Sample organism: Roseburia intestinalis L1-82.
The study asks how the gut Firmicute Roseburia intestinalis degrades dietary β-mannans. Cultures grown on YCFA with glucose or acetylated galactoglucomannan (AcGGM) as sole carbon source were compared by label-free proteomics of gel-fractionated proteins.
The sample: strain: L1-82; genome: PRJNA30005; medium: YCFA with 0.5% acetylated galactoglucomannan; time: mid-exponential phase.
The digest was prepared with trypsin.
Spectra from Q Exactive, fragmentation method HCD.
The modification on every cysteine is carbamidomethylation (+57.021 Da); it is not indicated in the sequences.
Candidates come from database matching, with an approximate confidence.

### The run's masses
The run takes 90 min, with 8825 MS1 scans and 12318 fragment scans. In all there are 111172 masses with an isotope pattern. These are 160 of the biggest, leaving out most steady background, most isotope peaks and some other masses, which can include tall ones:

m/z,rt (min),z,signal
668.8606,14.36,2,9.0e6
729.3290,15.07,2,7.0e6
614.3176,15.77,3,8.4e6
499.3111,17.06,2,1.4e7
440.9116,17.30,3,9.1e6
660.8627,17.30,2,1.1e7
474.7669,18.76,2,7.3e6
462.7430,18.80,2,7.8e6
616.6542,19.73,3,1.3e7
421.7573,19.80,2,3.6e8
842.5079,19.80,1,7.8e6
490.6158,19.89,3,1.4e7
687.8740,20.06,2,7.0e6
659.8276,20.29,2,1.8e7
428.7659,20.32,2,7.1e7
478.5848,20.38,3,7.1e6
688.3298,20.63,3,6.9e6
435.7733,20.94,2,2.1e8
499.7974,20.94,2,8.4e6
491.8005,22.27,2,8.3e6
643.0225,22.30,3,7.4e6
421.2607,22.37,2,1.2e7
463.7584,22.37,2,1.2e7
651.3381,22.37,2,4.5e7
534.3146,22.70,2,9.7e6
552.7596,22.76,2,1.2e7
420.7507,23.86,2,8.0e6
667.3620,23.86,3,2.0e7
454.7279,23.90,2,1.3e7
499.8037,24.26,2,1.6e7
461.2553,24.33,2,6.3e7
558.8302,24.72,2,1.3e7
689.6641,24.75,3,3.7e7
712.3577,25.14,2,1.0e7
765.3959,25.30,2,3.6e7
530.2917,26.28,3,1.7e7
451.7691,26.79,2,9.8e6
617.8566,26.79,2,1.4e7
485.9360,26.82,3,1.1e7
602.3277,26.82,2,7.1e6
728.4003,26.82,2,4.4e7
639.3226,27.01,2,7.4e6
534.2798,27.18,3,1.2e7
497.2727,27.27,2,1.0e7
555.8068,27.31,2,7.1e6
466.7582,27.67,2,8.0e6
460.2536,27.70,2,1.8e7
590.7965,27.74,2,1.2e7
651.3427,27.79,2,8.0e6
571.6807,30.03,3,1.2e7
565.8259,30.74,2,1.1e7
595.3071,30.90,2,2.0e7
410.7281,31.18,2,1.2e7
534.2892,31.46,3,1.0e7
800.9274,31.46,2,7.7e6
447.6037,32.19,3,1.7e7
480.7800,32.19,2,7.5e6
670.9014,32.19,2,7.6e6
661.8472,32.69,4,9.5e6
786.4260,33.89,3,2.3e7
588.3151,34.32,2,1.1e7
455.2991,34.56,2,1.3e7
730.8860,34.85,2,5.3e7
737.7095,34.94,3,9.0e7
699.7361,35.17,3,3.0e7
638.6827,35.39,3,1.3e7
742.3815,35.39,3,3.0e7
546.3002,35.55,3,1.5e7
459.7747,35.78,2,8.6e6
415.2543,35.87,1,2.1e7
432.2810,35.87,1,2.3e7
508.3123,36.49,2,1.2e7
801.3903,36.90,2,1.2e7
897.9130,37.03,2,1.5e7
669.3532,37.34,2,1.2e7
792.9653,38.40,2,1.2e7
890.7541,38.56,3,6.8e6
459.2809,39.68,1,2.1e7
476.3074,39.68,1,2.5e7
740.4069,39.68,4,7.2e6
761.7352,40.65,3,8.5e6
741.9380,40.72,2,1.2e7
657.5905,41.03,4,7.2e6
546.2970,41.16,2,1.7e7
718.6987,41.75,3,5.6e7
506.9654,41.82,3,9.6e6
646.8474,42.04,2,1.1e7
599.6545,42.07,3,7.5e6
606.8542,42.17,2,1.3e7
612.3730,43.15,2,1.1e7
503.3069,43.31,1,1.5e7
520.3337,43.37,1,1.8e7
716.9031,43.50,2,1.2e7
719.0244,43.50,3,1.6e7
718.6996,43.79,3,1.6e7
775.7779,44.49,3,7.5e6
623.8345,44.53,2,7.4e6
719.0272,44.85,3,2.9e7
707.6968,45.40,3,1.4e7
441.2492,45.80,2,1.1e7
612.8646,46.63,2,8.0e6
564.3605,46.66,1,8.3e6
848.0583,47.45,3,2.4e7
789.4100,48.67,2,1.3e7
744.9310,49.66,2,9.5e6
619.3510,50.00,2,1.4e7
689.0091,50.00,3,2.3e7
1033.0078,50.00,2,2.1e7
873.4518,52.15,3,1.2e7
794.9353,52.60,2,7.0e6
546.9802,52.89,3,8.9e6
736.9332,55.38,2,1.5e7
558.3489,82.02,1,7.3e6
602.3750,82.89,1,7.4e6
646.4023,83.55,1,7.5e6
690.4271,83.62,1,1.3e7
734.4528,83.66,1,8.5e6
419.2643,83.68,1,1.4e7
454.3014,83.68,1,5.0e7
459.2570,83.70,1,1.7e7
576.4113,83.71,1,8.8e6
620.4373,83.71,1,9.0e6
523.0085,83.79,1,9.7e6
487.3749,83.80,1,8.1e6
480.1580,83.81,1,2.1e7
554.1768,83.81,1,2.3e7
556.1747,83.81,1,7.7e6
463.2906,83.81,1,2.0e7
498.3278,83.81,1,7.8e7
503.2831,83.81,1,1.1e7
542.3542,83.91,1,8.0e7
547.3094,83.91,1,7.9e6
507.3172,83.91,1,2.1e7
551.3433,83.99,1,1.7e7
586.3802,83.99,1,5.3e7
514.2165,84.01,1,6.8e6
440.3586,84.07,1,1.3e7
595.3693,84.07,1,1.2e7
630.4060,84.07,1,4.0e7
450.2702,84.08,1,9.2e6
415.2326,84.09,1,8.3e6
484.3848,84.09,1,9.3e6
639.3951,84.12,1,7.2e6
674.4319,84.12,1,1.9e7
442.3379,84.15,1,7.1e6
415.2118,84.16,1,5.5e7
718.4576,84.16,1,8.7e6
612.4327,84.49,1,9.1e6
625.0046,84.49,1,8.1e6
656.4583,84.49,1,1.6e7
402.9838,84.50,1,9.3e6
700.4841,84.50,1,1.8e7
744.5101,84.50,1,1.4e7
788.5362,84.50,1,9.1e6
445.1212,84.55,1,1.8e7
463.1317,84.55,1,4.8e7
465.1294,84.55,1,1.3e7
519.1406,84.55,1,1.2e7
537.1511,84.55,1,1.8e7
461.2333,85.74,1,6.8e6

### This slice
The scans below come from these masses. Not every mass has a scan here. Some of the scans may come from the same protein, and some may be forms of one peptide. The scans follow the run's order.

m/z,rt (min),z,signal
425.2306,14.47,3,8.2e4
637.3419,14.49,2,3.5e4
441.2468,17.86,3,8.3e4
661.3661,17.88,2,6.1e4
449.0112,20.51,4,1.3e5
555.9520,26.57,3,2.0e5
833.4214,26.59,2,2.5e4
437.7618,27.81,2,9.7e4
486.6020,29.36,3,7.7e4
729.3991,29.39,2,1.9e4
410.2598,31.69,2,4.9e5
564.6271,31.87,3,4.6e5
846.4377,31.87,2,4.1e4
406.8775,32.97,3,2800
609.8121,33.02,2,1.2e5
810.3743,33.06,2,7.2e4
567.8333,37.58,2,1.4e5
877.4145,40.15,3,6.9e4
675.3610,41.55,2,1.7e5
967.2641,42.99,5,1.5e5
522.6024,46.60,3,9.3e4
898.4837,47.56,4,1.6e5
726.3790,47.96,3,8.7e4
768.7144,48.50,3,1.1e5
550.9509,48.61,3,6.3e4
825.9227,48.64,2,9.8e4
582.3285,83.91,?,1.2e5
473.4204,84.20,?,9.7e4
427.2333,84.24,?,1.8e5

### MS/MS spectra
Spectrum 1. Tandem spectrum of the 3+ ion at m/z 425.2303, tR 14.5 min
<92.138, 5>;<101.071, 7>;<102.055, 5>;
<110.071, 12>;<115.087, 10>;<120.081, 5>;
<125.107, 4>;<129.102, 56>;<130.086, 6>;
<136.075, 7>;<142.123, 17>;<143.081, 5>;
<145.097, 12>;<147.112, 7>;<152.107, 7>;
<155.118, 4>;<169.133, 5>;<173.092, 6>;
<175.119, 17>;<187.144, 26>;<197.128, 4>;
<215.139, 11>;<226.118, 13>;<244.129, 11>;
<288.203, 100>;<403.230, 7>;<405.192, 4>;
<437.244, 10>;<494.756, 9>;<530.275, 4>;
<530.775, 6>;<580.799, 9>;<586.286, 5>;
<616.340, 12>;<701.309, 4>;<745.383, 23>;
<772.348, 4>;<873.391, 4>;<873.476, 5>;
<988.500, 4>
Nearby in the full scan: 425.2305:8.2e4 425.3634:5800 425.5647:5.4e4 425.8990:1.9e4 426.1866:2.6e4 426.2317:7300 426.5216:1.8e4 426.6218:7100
Interpretation: LTADKENVDIR (confidence 99%)
Marked peaks:
102.055: immonium E
145.097: TA-CO internal
173.092: TA internal
175.119: y1
187.144: a2
197.128: b2-H2O
215.139: b2
244.129: DK internal
288.203: y2
403.230: y3
437.244: y7²⁺
494.756: y8²⁺
530.275: y9²⁺
580.799: y10²⁺
616.340: y5
745.383: y6
873.476: y7
988.500: y8

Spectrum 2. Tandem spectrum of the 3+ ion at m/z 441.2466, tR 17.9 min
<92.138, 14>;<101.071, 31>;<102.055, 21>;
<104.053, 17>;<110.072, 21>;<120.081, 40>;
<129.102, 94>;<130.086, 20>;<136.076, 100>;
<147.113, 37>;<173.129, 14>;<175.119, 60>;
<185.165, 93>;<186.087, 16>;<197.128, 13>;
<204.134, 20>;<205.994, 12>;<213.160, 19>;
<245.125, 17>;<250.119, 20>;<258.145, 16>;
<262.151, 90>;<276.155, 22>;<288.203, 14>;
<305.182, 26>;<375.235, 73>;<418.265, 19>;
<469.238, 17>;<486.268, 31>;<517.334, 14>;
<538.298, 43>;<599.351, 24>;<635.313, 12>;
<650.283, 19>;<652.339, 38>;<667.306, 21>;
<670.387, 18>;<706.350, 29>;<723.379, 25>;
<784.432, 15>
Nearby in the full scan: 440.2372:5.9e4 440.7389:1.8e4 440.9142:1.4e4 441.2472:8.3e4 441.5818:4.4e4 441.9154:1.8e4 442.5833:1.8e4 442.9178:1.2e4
Interpretation: KATQGLANYISR (confidence 99%)
Marked peaks:
101.071: immonium Q
136.076: immonium Y
175.119: y1
186.087: QG internal
245.125: y2-NH3
262.151: y2
375.235: y3
469.238: b5-NH3
486.268: b5
538.298: y4
599.351: b6
635.313: y5-NH3
652.339: y5
670.387: b7
706.350: y6-NH3
723.379: y6
784.432: b8

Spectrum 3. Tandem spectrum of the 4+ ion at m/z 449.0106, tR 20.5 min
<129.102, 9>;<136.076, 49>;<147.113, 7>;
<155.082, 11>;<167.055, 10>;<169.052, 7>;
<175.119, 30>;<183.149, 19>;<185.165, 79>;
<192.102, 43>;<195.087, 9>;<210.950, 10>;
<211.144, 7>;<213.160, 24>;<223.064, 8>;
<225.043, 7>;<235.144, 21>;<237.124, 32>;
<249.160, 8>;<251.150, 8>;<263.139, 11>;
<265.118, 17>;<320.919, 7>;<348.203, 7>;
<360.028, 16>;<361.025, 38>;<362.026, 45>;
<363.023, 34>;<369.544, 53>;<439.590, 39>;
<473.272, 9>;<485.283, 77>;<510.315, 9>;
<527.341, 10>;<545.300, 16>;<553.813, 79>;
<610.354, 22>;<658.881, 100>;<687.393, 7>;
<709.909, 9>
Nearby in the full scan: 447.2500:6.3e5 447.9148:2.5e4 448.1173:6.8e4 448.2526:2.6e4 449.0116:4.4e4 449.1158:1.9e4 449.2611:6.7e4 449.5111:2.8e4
Interpretation: IVYTPLHGTGNIPVRR (confidence 50%) or IVYTPLHGTGNLPVRR (confidence 50%)
I/L variants: identical fragment masses.
Marked peaks under the best match:
136.076: immonium Y
175.119: y1
183.149: PL-CO internal
185.165: a2
195.087: HG internal
211.144: PL internal
213.160: b2
235.144: VY-CO internal
237.124: YT-CO internal
251.150: LH internal
263.139: VY internal
265.118: YT internal
348.203: PLH internal
369.544: y10³⁺
439.590: y12³⁺
473.272: y13³⁺
485.283: y9²⁺
510.315: y4-NH3
527.341: y4
545.300: y10-NH3²⁺
553.813: y10²⁺
610.354: y11²⁺
658.881: y12²⁺

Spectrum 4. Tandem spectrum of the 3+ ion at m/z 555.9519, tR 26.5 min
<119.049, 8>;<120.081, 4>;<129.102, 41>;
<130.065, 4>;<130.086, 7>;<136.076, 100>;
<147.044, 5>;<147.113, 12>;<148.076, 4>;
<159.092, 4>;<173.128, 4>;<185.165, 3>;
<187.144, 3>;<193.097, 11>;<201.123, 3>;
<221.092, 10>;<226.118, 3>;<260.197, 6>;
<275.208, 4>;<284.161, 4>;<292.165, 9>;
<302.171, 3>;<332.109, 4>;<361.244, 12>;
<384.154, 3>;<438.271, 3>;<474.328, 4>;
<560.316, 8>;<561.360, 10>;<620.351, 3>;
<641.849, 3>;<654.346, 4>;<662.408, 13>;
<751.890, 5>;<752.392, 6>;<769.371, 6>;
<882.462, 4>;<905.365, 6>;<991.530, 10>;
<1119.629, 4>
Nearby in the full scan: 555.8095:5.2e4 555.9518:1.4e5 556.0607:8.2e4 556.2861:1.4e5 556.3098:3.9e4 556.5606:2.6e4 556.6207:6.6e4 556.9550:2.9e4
Interpretation: YGYYKDDVTSITLK (confidence 99%)
Marked peaks:
129.102: y1-H2O
130.086: y1-NH3
136.076: immonium Y
147.113: y1
173.128: VT-CO internal
193.097: a2
201.123: VT internal
221.092: b2
260.197: y2
284.161: TSI-H2O internal
292.165: YK internal
302.171: TSI internal
361.244: y3
384.154: b3
474.328: y4
560.316: y10²⁺
561.360: y5
641.849: y11²⁺
662.408: y6
751.890: y13²⁺
752.392: y13²⁺+i
905.365: b7
991.530: y9
1119.629: y10

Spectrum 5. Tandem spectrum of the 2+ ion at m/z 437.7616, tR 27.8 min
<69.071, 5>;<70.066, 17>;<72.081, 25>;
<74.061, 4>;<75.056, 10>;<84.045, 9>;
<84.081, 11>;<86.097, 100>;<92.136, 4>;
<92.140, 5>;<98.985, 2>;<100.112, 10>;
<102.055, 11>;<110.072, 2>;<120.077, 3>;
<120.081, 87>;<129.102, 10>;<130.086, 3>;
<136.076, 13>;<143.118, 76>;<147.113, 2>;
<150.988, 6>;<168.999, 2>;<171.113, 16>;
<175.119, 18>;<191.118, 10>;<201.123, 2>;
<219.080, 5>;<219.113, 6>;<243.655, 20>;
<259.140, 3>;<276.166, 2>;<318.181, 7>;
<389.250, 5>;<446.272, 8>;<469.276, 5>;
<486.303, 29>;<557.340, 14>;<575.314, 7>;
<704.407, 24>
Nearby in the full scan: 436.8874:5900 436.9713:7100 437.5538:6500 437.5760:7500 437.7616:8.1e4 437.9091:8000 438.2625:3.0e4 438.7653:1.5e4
Interpretation: GIFAPTIR (confidence 98%)
Marked peaks:
70.066: immonium P
74.061: immonium T
86.097: immonium L/I
120.081: immonium F
143.118: a2
171.113: b2
175.119: y1
191.118: FA-CO internal
219.113: FA internal
243.655: y4²⁺
318.181: b3
389.250: y3
469.276: y4-NH3
486.303: y4
557.340: y5
704.407: y6

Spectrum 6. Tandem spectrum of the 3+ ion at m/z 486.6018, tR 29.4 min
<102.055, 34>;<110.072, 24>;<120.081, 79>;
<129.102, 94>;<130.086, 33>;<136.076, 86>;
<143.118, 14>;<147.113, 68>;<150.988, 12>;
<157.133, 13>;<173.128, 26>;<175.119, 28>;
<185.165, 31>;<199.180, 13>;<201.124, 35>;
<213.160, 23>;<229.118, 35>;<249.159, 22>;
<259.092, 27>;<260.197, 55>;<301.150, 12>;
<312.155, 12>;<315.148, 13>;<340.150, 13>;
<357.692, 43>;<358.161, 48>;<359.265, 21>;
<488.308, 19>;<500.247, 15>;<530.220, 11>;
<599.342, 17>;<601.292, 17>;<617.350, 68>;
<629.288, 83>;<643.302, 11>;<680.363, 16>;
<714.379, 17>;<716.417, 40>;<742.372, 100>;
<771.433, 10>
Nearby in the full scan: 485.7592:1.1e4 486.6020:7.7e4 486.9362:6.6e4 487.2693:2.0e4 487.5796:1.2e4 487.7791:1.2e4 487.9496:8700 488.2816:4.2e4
Interpretation: VERDELVEEVLK (confidence 99%)
Marked peaks:
102.055: immonium E
129.102: y1-H2O
130.086: y1-NH3
147.113: y1
185.165: LV-CO internal
201.124: a2
213.160: LV internal
229.118: b2
259.092: EE internal
260.197: y2
315.148: b5²⁺
340.150: DEL-H2O internal
358.161: DEL internal
359.265: y3
488.308: y4
500.247: b4
530.220: ERDE internal
599.342: y5-H2O
601.292: a5
617.350: y5
629.288: b5
714.379: a6
716.417: y6
742.372: b6

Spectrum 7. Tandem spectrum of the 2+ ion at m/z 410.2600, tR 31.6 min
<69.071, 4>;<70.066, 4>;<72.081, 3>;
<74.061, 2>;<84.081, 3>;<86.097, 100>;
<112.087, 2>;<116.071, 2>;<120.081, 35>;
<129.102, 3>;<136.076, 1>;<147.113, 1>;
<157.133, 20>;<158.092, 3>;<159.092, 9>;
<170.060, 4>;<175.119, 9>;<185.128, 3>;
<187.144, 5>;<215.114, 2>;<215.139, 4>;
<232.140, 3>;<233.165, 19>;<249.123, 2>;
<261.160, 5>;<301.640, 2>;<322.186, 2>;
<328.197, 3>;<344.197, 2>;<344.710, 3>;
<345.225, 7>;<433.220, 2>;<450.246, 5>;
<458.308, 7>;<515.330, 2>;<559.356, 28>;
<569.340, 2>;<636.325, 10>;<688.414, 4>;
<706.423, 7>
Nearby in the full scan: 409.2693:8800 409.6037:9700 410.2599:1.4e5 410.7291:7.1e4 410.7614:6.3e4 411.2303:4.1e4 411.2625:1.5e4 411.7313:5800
Interpretation: IFTIIGR (confidence 99%)
Marked peaks:
74.061: immonium T
86.097: immonium L/I
112.087: immonium R-NH3
120.081: immonium F
158.092: y1-NH3
175.119: y1
187.144: TI-CO internal
215.114: y2-NH3
215.139: TI internal
232.140: y2
233.165: a2
249.123: FT internal
261.160: b2
328.197: y3-NH3
344.197: b3-H2O
344.710: y6-H2O²⁺
345.225: y3
458.308: y4
559.356: y5
688.414: y6-H2O
706.423: y6

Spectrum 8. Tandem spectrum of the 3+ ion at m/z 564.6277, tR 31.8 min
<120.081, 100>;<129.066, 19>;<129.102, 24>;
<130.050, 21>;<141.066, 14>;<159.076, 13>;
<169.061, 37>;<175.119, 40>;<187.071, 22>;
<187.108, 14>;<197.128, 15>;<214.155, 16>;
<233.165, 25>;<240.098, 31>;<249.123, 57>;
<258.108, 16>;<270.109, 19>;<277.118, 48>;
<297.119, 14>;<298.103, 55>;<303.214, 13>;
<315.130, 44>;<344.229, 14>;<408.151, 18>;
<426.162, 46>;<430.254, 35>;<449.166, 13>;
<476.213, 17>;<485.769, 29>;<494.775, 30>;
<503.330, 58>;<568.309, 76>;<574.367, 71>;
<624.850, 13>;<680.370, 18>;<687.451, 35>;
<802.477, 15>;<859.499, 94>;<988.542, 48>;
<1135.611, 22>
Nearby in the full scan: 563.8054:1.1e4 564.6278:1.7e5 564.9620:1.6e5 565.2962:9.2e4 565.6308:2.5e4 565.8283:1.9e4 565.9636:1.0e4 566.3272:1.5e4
Interpretation: EGEQIFEGDLASLKR (confidence 99%)
Marked peaks:
120.081: immonium F
159.076: a2
169.061: b2-H2O
175.119: y1
187.071: b2
240.098: EQ-H2O internal
249.123: FE-CO internal
258.108: EQ internal
277.118: FE internal
297.119: GEQ-H2O internal
298.103: b3-H2O
303.214: y2
315.130: GEQ internal
344.229: y6²⁺
426.162: b4-H2O
430.254: y8²⁺
449.166: FEGD internal
485.769: y9-H2O²⁺
494.775: y9²⁺
503.330: y4
568.309: y10²⁺
574.367: y5
624.850: y11²⁺
680.370: y12-NH3²⁺
687.451: y6
802.477: y7
859.499: y8
988.542: y9
1135.611: y10

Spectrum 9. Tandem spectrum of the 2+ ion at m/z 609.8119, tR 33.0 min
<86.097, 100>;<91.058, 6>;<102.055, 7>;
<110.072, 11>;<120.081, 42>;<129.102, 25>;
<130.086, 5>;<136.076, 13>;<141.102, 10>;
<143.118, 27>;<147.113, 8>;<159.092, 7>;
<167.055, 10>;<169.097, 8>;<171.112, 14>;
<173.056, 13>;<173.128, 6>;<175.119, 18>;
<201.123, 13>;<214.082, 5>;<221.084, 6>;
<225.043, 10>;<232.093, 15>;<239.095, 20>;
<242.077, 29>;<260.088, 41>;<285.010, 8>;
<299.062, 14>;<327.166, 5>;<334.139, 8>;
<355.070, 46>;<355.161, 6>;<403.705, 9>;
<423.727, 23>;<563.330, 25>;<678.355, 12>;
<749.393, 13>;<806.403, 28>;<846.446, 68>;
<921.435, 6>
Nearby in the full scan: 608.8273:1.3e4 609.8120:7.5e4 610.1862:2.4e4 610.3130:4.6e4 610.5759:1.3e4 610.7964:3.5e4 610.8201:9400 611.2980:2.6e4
Interpretation: DGSLPADGAFIR (confidence 99%)
Marked peaks:
86.097: immonium L/I
120.081: immonium F
141.102: PA-CO internal
169.097: PA internal
173.056: b2
173.128: SL-CO internal
175.119: y1
201.123: SL internal
232.093: a3
242.077: b3-H2O
260.088: b3
355.161: b4-H2O
423.727: y8²⁺
563.330: y5
678.355: y6
749.393: y7
846.446: y8

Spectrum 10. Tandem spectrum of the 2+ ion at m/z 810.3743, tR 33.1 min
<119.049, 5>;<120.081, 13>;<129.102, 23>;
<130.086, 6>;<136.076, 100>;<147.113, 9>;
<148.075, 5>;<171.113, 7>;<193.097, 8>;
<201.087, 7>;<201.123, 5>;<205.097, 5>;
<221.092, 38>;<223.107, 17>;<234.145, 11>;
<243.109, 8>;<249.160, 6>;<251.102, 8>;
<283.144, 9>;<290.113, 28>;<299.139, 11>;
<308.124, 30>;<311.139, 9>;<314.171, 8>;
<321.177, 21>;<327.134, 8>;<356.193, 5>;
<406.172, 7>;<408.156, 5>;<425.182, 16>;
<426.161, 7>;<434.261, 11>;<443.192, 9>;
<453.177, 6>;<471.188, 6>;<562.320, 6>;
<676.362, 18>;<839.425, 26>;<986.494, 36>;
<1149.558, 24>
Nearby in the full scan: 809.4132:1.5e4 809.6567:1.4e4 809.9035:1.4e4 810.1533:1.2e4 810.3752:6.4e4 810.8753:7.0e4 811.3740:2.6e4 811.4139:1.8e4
Interpretation: YGSYYFYNQLSSK (confidence 99%)
Marked peaks:
120.081: immonium F
129.102: y1-H2O
130.086: y1-NH3
136.076: immonium Y
147.113: y1
193.097: a2
201.123: LS internal
221.092: b2
223.107: SY-CO internal
234.145: y2
243.109: NQ internal
251.102: SY internal
283.144: YF-CO internal
290.113: b3-H2O
299.139: YY-CO internal
308.124: b3
311.139: YF internal
321.177: y3
327.134: YY internal
356.193: NQL internal
406.172: YNQ internal
425.182: FYN internal
434.261: y4
443.192: a4
453.177: b4-H2O
471.188: b4
562.320: y5
676.362: y6
839.425: y7
986.494: y8
1149.558: y9

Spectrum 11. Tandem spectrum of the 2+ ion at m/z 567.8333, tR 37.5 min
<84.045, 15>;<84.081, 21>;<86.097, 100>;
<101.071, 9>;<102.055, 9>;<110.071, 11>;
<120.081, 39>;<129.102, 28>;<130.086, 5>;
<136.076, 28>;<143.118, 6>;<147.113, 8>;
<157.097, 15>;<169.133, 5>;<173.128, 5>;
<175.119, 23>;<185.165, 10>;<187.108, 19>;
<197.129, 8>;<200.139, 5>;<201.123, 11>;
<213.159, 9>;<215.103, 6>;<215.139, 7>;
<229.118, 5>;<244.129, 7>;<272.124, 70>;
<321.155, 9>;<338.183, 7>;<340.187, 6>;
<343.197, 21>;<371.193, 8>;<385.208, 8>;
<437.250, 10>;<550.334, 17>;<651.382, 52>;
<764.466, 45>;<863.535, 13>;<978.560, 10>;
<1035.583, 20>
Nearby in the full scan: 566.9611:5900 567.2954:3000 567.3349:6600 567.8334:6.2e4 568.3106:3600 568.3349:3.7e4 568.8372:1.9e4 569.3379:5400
Interpretation: VGDVLTIVYR (confidence 99%)
Marked peaks:
86.097: immonium L/I
129.102: a2
136.076: immonium Y
157.097: b2
175.119: y1
185.165: VL-CO internal
187.108: DV-CO internal
197.129: LT-H2O internal
213.159: VL internal
215.103: DV internal
215.139: LT internal
244.129: a3
272.124: b3
321.155: y2-NH3
338.183: y2
343.197: a4
371.193: b4
385.208: GDVL internal
437.250: y3
550.334: y4
651.382: y5
764.466: y6
863.535: y7
978.560: y8
1035.583: y9

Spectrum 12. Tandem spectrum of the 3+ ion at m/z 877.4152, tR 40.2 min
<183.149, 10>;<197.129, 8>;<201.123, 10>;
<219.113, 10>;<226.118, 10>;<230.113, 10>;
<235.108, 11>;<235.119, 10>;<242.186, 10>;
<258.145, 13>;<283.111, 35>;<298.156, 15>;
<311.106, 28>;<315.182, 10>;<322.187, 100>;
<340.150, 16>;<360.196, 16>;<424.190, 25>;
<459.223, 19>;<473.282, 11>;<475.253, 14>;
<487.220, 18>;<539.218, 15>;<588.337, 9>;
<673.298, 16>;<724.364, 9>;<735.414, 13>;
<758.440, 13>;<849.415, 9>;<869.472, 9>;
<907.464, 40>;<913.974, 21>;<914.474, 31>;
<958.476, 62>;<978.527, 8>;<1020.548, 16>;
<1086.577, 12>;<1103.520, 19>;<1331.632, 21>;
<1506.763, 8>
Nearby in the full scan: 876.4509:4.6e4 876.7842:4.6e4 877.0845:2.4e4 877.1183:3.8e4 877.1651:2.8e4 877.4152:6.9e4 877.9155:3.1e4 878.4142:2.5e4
Interpretation: TGEYHSLTGNMSGCLIGDYVIGQR isolated at M+2 (confidence 55%)
Marked peaks:
360.196: y3
473.282: y4
735.414: y6
907.464: y8
1020.548: y9

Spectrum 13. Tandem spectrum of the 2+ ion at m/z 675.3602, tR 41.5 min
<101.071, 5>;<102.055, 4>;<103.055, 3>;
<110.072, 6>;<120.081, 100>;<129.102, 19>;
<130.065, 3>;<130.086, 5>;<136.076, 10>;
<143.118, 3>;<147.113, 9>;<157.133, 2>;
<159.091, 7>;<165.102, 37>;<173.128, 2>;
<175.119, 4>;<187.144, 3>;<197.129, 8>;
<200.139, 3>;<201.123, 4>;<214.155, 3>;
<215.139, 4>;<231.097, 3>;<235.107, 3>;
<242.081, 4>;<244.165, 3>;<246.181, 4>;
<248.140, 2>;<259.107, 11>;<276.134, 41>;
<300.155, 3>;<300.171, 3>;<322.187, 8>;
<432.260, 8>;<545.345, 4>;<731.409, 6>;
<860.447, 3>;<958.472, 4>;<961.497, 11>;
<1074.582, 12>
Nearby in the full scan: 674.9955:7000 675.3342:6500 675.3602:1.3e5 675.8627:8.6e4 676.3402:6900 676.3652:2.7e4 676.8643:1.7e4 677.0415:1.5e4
Interpretation: FQITEGELWVK (confidence 99%)
Marked peaks:
101.071: immonium Q
102.055: immonium E
120.081: immonium F
129.102: y1-H2O
130.086: y1-NH3
147.113: y1
159.091: immonium W
187.144: IT-CO internal
197.129: IT-H2O internal
215.139: IT internal
231.097: TE internal
246.181: y2
248.140: a2
259.107: b2-NH3
276.134: b2
300.155: GEL internal
300.171: LW internal
432.260: y3
545.345: y4
731.409: y6
860.447: y7
961.497: y8
1074.582: y9

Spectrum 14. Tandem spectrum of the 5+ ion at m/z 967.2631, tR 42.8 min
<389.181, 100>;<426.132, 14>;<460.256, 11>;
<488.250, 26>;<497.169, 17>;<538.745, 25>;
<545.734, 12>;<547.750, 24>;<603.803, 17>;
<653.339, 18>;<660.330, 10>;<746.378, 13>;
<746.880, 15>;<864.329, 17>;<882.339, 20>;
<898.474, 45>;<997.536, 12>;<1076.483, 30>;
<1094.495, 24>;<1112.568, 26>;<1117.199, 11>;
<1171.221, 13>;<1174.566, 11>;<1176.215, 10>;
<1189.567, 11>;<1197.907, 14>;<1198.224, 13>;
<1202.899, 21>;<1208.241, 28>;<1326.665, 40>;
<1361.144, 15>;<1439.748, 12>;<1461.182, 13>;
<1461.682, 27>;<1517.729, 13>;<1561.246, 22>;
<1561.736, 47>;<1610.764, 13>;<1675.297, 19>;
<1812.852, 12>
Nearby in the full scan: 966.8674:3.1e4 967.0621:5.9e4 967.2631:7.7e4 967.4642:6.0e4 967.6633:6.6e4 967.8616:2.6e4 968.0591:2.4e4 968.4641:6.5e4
Interpretation: no peptide assigned

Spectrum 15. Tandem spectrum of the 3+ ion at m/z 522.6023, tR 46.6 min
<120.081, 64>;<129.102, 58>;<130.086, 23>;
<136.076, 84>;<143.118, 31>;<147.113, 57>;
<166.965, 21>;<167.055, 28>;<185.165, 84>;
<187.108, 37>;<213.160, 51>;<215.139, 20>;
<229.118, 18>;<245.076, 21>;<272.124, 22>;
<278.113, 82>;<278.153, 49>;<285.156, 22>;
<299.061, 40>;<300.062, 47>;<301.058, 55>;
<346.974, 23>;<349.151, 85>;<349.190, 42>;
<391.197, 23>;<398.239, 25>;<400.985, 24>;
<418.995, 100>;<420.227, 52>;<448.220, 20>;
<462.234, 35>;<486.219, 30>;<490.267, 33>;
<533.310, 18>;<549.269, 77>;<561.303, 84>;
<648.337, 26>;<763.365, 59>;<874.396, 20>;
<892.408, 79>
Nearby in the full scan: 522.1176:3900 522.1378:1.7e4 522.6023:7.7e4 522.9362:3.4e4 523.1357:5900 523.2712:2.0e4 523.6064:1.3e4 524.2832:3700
Interpretation: VIYNAIEDVEAAMK (confidence 99%)
Marked peaks:
129.102: y1-H2O
130.086: y1-NH3
136.076: immonium Y
147.113: y1
185.165: a2
213.160: b2
229.118: VE internal
245.076: ED internal
272.124: EAA internal
278.113: YN internal
278.153: y2
349.151: YNA internal
349.190: y3
391.197: IYN internal
420.227: y4
462.234: IYNA internal
490.267: b4
533.310: a5
549.269: y5
561.303: b5
648.337: y6
763.365: y7
874.396: y8-H2O
892.408: y8

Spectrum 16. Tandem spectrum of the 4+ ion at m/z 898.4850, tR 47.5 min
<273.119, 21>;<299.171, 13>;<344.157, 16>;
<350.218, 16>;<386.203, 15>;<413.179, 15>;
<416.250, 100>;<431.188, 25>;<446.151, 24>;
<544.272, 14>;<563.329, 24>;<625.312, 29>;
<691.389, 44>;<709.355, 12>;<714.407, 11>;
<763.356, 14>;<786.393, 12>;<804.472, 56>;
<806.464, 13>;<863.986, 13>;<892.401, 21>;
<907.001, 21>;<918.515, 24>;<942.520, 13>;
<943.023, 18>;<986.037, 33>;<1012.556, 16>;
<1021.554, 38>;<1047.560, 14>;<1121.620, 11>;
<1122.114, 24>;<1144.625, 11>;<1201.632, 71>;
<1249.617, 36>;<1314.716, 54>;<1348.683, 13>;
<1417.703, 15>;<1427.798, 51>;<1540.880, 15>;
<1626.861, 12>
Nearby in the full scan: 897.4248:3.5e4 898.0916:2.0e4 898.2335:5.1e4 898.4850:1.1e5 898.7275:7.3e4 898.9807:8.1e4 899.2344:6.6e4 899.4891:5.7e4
Interpretation: VIHGGVGAINESDVSLASASNAIIIGFNVRPDPTAK isolated at M+1 (confidence 99%)
Marked peaks:
273.119: ASN internal
299.171: AIN internal
344.157: ASNA internal
350.218: b3
386.203: SNAI internal
416.250: y4
446.151: NESD internal
563.329: b6
625.312: b13²⁺
691.389: b8
709.355: b15-H2O²⁺
714.407: y13²⁺
804.472: b9
806.464: y15²⁺
907.001: y17²⁺
918.515: b10
942.520: y18²⁺
943.023: y18²⁺+i
986.037: y19²⁺
1012.556: y20-H2O²⁺
1021.554: y20²⁺
1047.560: b11
1121.620: y22²⁺
1122.114: y22²⁺+i
1201.632: y11
1249.617: b13
1314.716: y12
1348.683: b14
1417.703: b15-H2O
1427.798: y13
1540.880: y14

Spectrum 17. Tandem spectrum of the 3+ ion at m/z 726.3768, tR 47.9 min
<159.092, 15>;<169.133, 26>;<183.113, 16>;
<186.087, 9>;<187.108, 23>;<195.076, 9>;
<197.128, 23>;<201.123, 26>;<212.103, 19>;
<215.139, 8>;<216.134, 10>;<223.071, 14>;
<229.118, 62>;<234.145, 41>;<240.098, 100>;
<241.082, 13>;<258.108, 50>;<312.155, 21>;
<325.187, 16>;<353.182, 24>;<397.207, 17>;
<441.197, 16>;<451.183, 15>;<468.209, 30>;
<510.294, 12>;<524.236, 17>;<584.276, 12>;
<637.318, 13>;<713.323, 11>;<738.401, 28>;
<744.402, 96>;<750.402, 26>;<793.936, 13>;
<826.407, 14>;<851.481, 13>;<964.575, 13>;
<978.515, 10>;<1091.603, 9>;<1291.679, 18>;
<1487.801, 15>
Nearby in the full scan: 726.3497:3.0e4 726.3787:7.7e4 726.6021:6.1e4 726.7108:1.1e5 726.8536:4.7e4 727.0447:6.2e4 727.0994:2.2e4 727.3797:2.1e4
Interpretation: unassigned

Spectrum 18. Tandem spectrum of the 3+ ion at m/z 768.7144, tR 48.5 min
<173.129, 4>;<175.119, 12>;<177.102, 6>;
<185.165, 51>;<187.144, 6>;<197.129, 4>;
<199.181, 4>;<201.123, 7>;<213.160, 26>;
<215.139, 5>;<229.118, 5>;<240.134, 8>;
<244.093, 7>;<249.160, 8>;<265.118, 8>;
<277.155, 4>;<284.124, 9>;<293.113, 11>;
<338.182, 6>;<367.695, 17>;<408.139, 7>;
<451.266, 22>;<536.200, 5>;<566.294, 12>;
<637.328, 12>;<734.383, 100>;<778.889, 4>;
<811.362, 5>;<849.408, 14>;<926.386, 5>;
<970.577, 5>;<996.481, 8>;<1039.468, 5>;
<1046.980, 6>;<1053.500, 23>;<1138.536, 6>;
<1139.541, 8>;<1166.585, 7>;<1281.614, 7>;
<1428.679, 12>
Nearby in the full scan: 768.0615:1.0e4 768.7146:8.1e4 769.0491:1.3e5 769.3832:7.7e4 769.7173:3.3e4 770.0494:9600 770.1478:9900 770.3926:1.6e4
Interpretation: VLYEDQKFDIGFDPADIYR (confidence 99%)
Marked peaks:
175.119: y1
185.165: a2
201.123: DI-CO internal
213.160: b2
229.118: DI internal
244.093: DQ internal
249.160: LY-CO internal
265.118: YE-CO internal
277.155: LY internal
284.124: DPA internal
293.113: YE internal
338.182: y2
367.695: y6²⁺
408.139: YED internal
451.266: y3
536.200: YEDQ internal
566.294: y4
637.328: y5
734.383: y6
778.889: y13²⁺
849.408: y7
996.481: y8
1053.500: y9
1138.536: b9
1139.541: b9+i
1166.585: y10
1281.614: y11
1428.679: y12

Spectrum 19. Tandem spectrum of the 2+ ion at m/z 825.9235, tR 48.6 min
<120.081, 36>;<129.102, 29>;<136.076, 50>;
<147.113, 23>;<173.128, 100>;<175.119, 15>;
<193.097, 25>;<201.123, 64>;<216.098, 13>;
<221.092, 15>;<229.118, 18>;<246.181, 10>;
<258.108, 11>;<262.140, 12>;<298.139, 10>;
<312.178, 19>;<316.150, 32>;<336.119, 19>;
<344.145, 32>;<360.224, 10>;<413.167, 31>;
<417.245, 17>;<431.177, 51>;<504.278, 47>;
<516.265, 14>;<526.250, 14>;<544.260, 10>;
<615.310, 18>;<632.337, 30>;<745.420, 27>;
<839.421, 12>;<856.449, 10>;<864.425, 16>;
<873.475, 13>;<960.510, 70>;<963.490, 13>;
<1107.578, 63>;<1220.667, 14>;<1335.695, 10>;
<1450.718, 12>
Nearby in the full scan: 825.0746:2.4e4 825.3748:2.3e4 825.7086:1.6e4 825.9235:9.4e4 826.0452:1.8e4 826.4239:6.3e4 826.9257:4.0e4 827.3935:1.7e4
Interpretation: SLDDLFSQIQSGNVK (confidence 99%)
Marked peaks:
120.081: immonium F
129.102: y1-H2O
147.113: y1
173.128: a2
201.123: b2
216.098: SQ internal
229.118: LD internal
246.181: y2
298.139: b3-H2O
316.150: b3
344.145: LDD internal
360.224: y3
413.167: b4-H2O
417.245: y4
431.177: b4
504.278: y5
516.265: a5
526.250: b5-H2O
544.260: b5
615.310: y6-NH3
632.337: y6
745.420: y7
856.449: y8-NH3
873.475: y8
960.510: y9
1107.578: y10
1220.667: y11
1335.695: y12
1450.718: y13

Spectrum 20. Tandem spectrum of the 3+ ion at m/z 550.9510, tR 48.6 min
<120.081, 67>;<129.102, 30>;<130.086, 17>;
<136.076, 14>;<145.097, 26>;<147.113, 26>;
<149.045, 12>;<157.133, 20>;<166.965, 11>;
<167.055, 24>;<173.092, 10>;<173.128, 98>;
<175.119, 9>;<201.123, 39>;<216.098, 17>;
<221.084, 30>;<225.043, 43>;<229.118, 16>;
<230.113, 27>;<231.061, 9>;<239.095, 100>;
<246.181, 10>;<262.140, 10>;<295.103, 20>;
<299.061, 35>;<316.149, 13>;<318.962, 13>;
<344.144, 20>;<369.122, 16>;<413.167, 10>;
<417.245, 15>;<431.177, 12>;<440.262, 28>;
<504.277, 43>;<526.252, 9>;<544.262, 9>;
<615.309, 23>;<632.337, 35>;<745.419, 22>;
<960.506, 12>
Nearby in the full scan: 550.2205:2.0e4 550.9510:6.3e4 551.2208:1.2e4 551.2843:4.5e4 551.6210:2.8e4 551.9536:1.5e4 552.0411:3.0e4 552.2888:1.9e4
The same neutral mass as scan 19, in a different charge state and at about the same time. The peaks in common include that scan's b5, y1, y2, y4, y5, y6, y7 and y9.
Interpretation: SLDDLFSQIQSGNVK (confidence 99%)
Marked peaks:
120.081: immonium F
129.102: y1-H2O
130.086: y1-NH3
147.113: y1
173.128: a2
201.123: b2
216.098: SQ internal
229.118: LD internal
231.061: DD internal
246.181: y2
316.149: b3
344.144: LDD internal
413.167: b4-H2O
417.245: y4
431.177: b4
504.277: y5
526.252: b5-H2O
544.262: b5
615.309: y6-NH3
632.337: y6
745.419: y7
960.506: y9

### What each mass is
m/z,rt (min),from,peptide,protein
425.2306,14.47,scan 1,LTADKENVDIR,infB
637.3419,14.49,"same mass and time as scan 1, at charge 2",LTADKENVDIR,infB
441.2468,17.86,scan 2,KATQGLANYISR,Phosphoglucomutase (C7G8F2)
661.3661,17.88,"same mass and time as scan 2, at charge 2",KATQGLANYISR,Phosphoglucomutase (C7G8F2)
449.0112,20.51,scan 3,IVYTPLHGTGNIPVRR (I or L uncertain),Phosphoglucomutase (C7G8F2)
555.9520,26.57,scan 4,YGYYKDDVTSITLK,Phosphoglucomutase (C7G8F2)
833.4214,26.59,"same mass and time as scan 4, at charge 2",YGYYKDDVTSITLK,Phosphoglucomutase (C7G8F2)
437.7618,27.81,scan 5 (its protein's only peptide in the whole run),GIFAPTIR,"Glycosyl hydrolase, family 43 (C7GE41) (rests on one peptide)"
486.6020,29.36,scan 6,VERDELVEEVLK,UPF0297 protein ROSINTL182_07845 (C7GD44)
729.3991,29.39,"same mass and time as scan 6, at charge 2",VERDELVEEVLK,UPF0297 protein ROSINTL182_07845 (C7GD44)
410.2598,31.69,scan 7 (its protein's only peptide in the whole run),IFTIIGR,Probable transcriptional regulatory protein ROSINTL182_09295 (C7GH74) (rests on one peptide)
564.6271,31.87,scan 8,EGEQIFEGDLASLKR,infB
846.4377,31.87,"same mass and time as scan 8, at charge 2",EGEQIFEGDLASLKR,infB
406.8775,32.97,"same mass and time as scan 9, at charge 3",DGSLPADGAFIR,Phosphoglucomutase (C7G8F2)
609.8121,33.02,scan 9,DGSLPADGAFIR,Phosphoglucomutase (C7G8F2)
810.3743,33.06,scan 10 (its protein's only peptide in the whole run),YGSYYFYNQLSSK,Internalin-A (C7G7A8) (rests on one peptide)
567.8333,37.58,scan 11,VGDVLTIVYR,UPF0297 protein ROSINTL182_07845 (C7GD44)
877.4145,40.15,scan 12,TGEYHSLTGNMSGCLIGDYVIGQR isolated at M+2 (uncertain),"Phosphoglucomutase (C7G8F2), if the peptide is right"
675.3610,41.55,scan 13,FQITEGELWVK,mtaD
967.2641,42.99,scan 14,no label,-
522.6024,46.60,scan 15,VIYNAIEDVEAAMK,infB
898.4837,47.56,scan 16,VIHGGVGAINESDVSLASASNAIIIGFNVRPDPTAK isolated at M+1,infB
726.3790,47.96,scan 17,no label,-
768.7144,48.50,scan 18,VLYEDQKFDIGFDPADIYR,mtaD
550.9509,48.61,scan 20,SLDDLFSQIQSGNVK,infB
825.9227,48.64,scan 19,SLDDLFSQIQSGNVK,infB
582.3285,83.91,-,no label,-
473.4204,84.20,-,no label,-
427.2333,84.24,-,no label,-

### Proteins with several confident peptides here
- Scans 1, 8, 15, 16, 19 and 20: 5 peptides of Translation initiation factor IF-2 (infB, C7GDK7). These scans cover residues 772-786, 819-865, 869-882 and 932-946 of its 986 residues.
- Scans 2, 3, 4 and 9: 4 peptides of Phosphoglucomutase (pgcA_2, C7G8F2). These scans cover residues 67-78, 232-247, 345-356 and 453-466 of its 578 residues. Scan 12 may belong here too.
- Scans 6 and 11: 2 peptides of UPF0297 protein ROSINTL182_07845 (ROSINTL182_07845, C7GD44). These scans cover residues 45-54 and 92-103 of its 112 residues.
- Scans 13 and 18: 2 peptides of 5-methylthioadenosine/S-adenosylhomocysteine deaminase (mtaD, C7G837). These scans cover residues 19-29 and 405-423 of its 433 residues.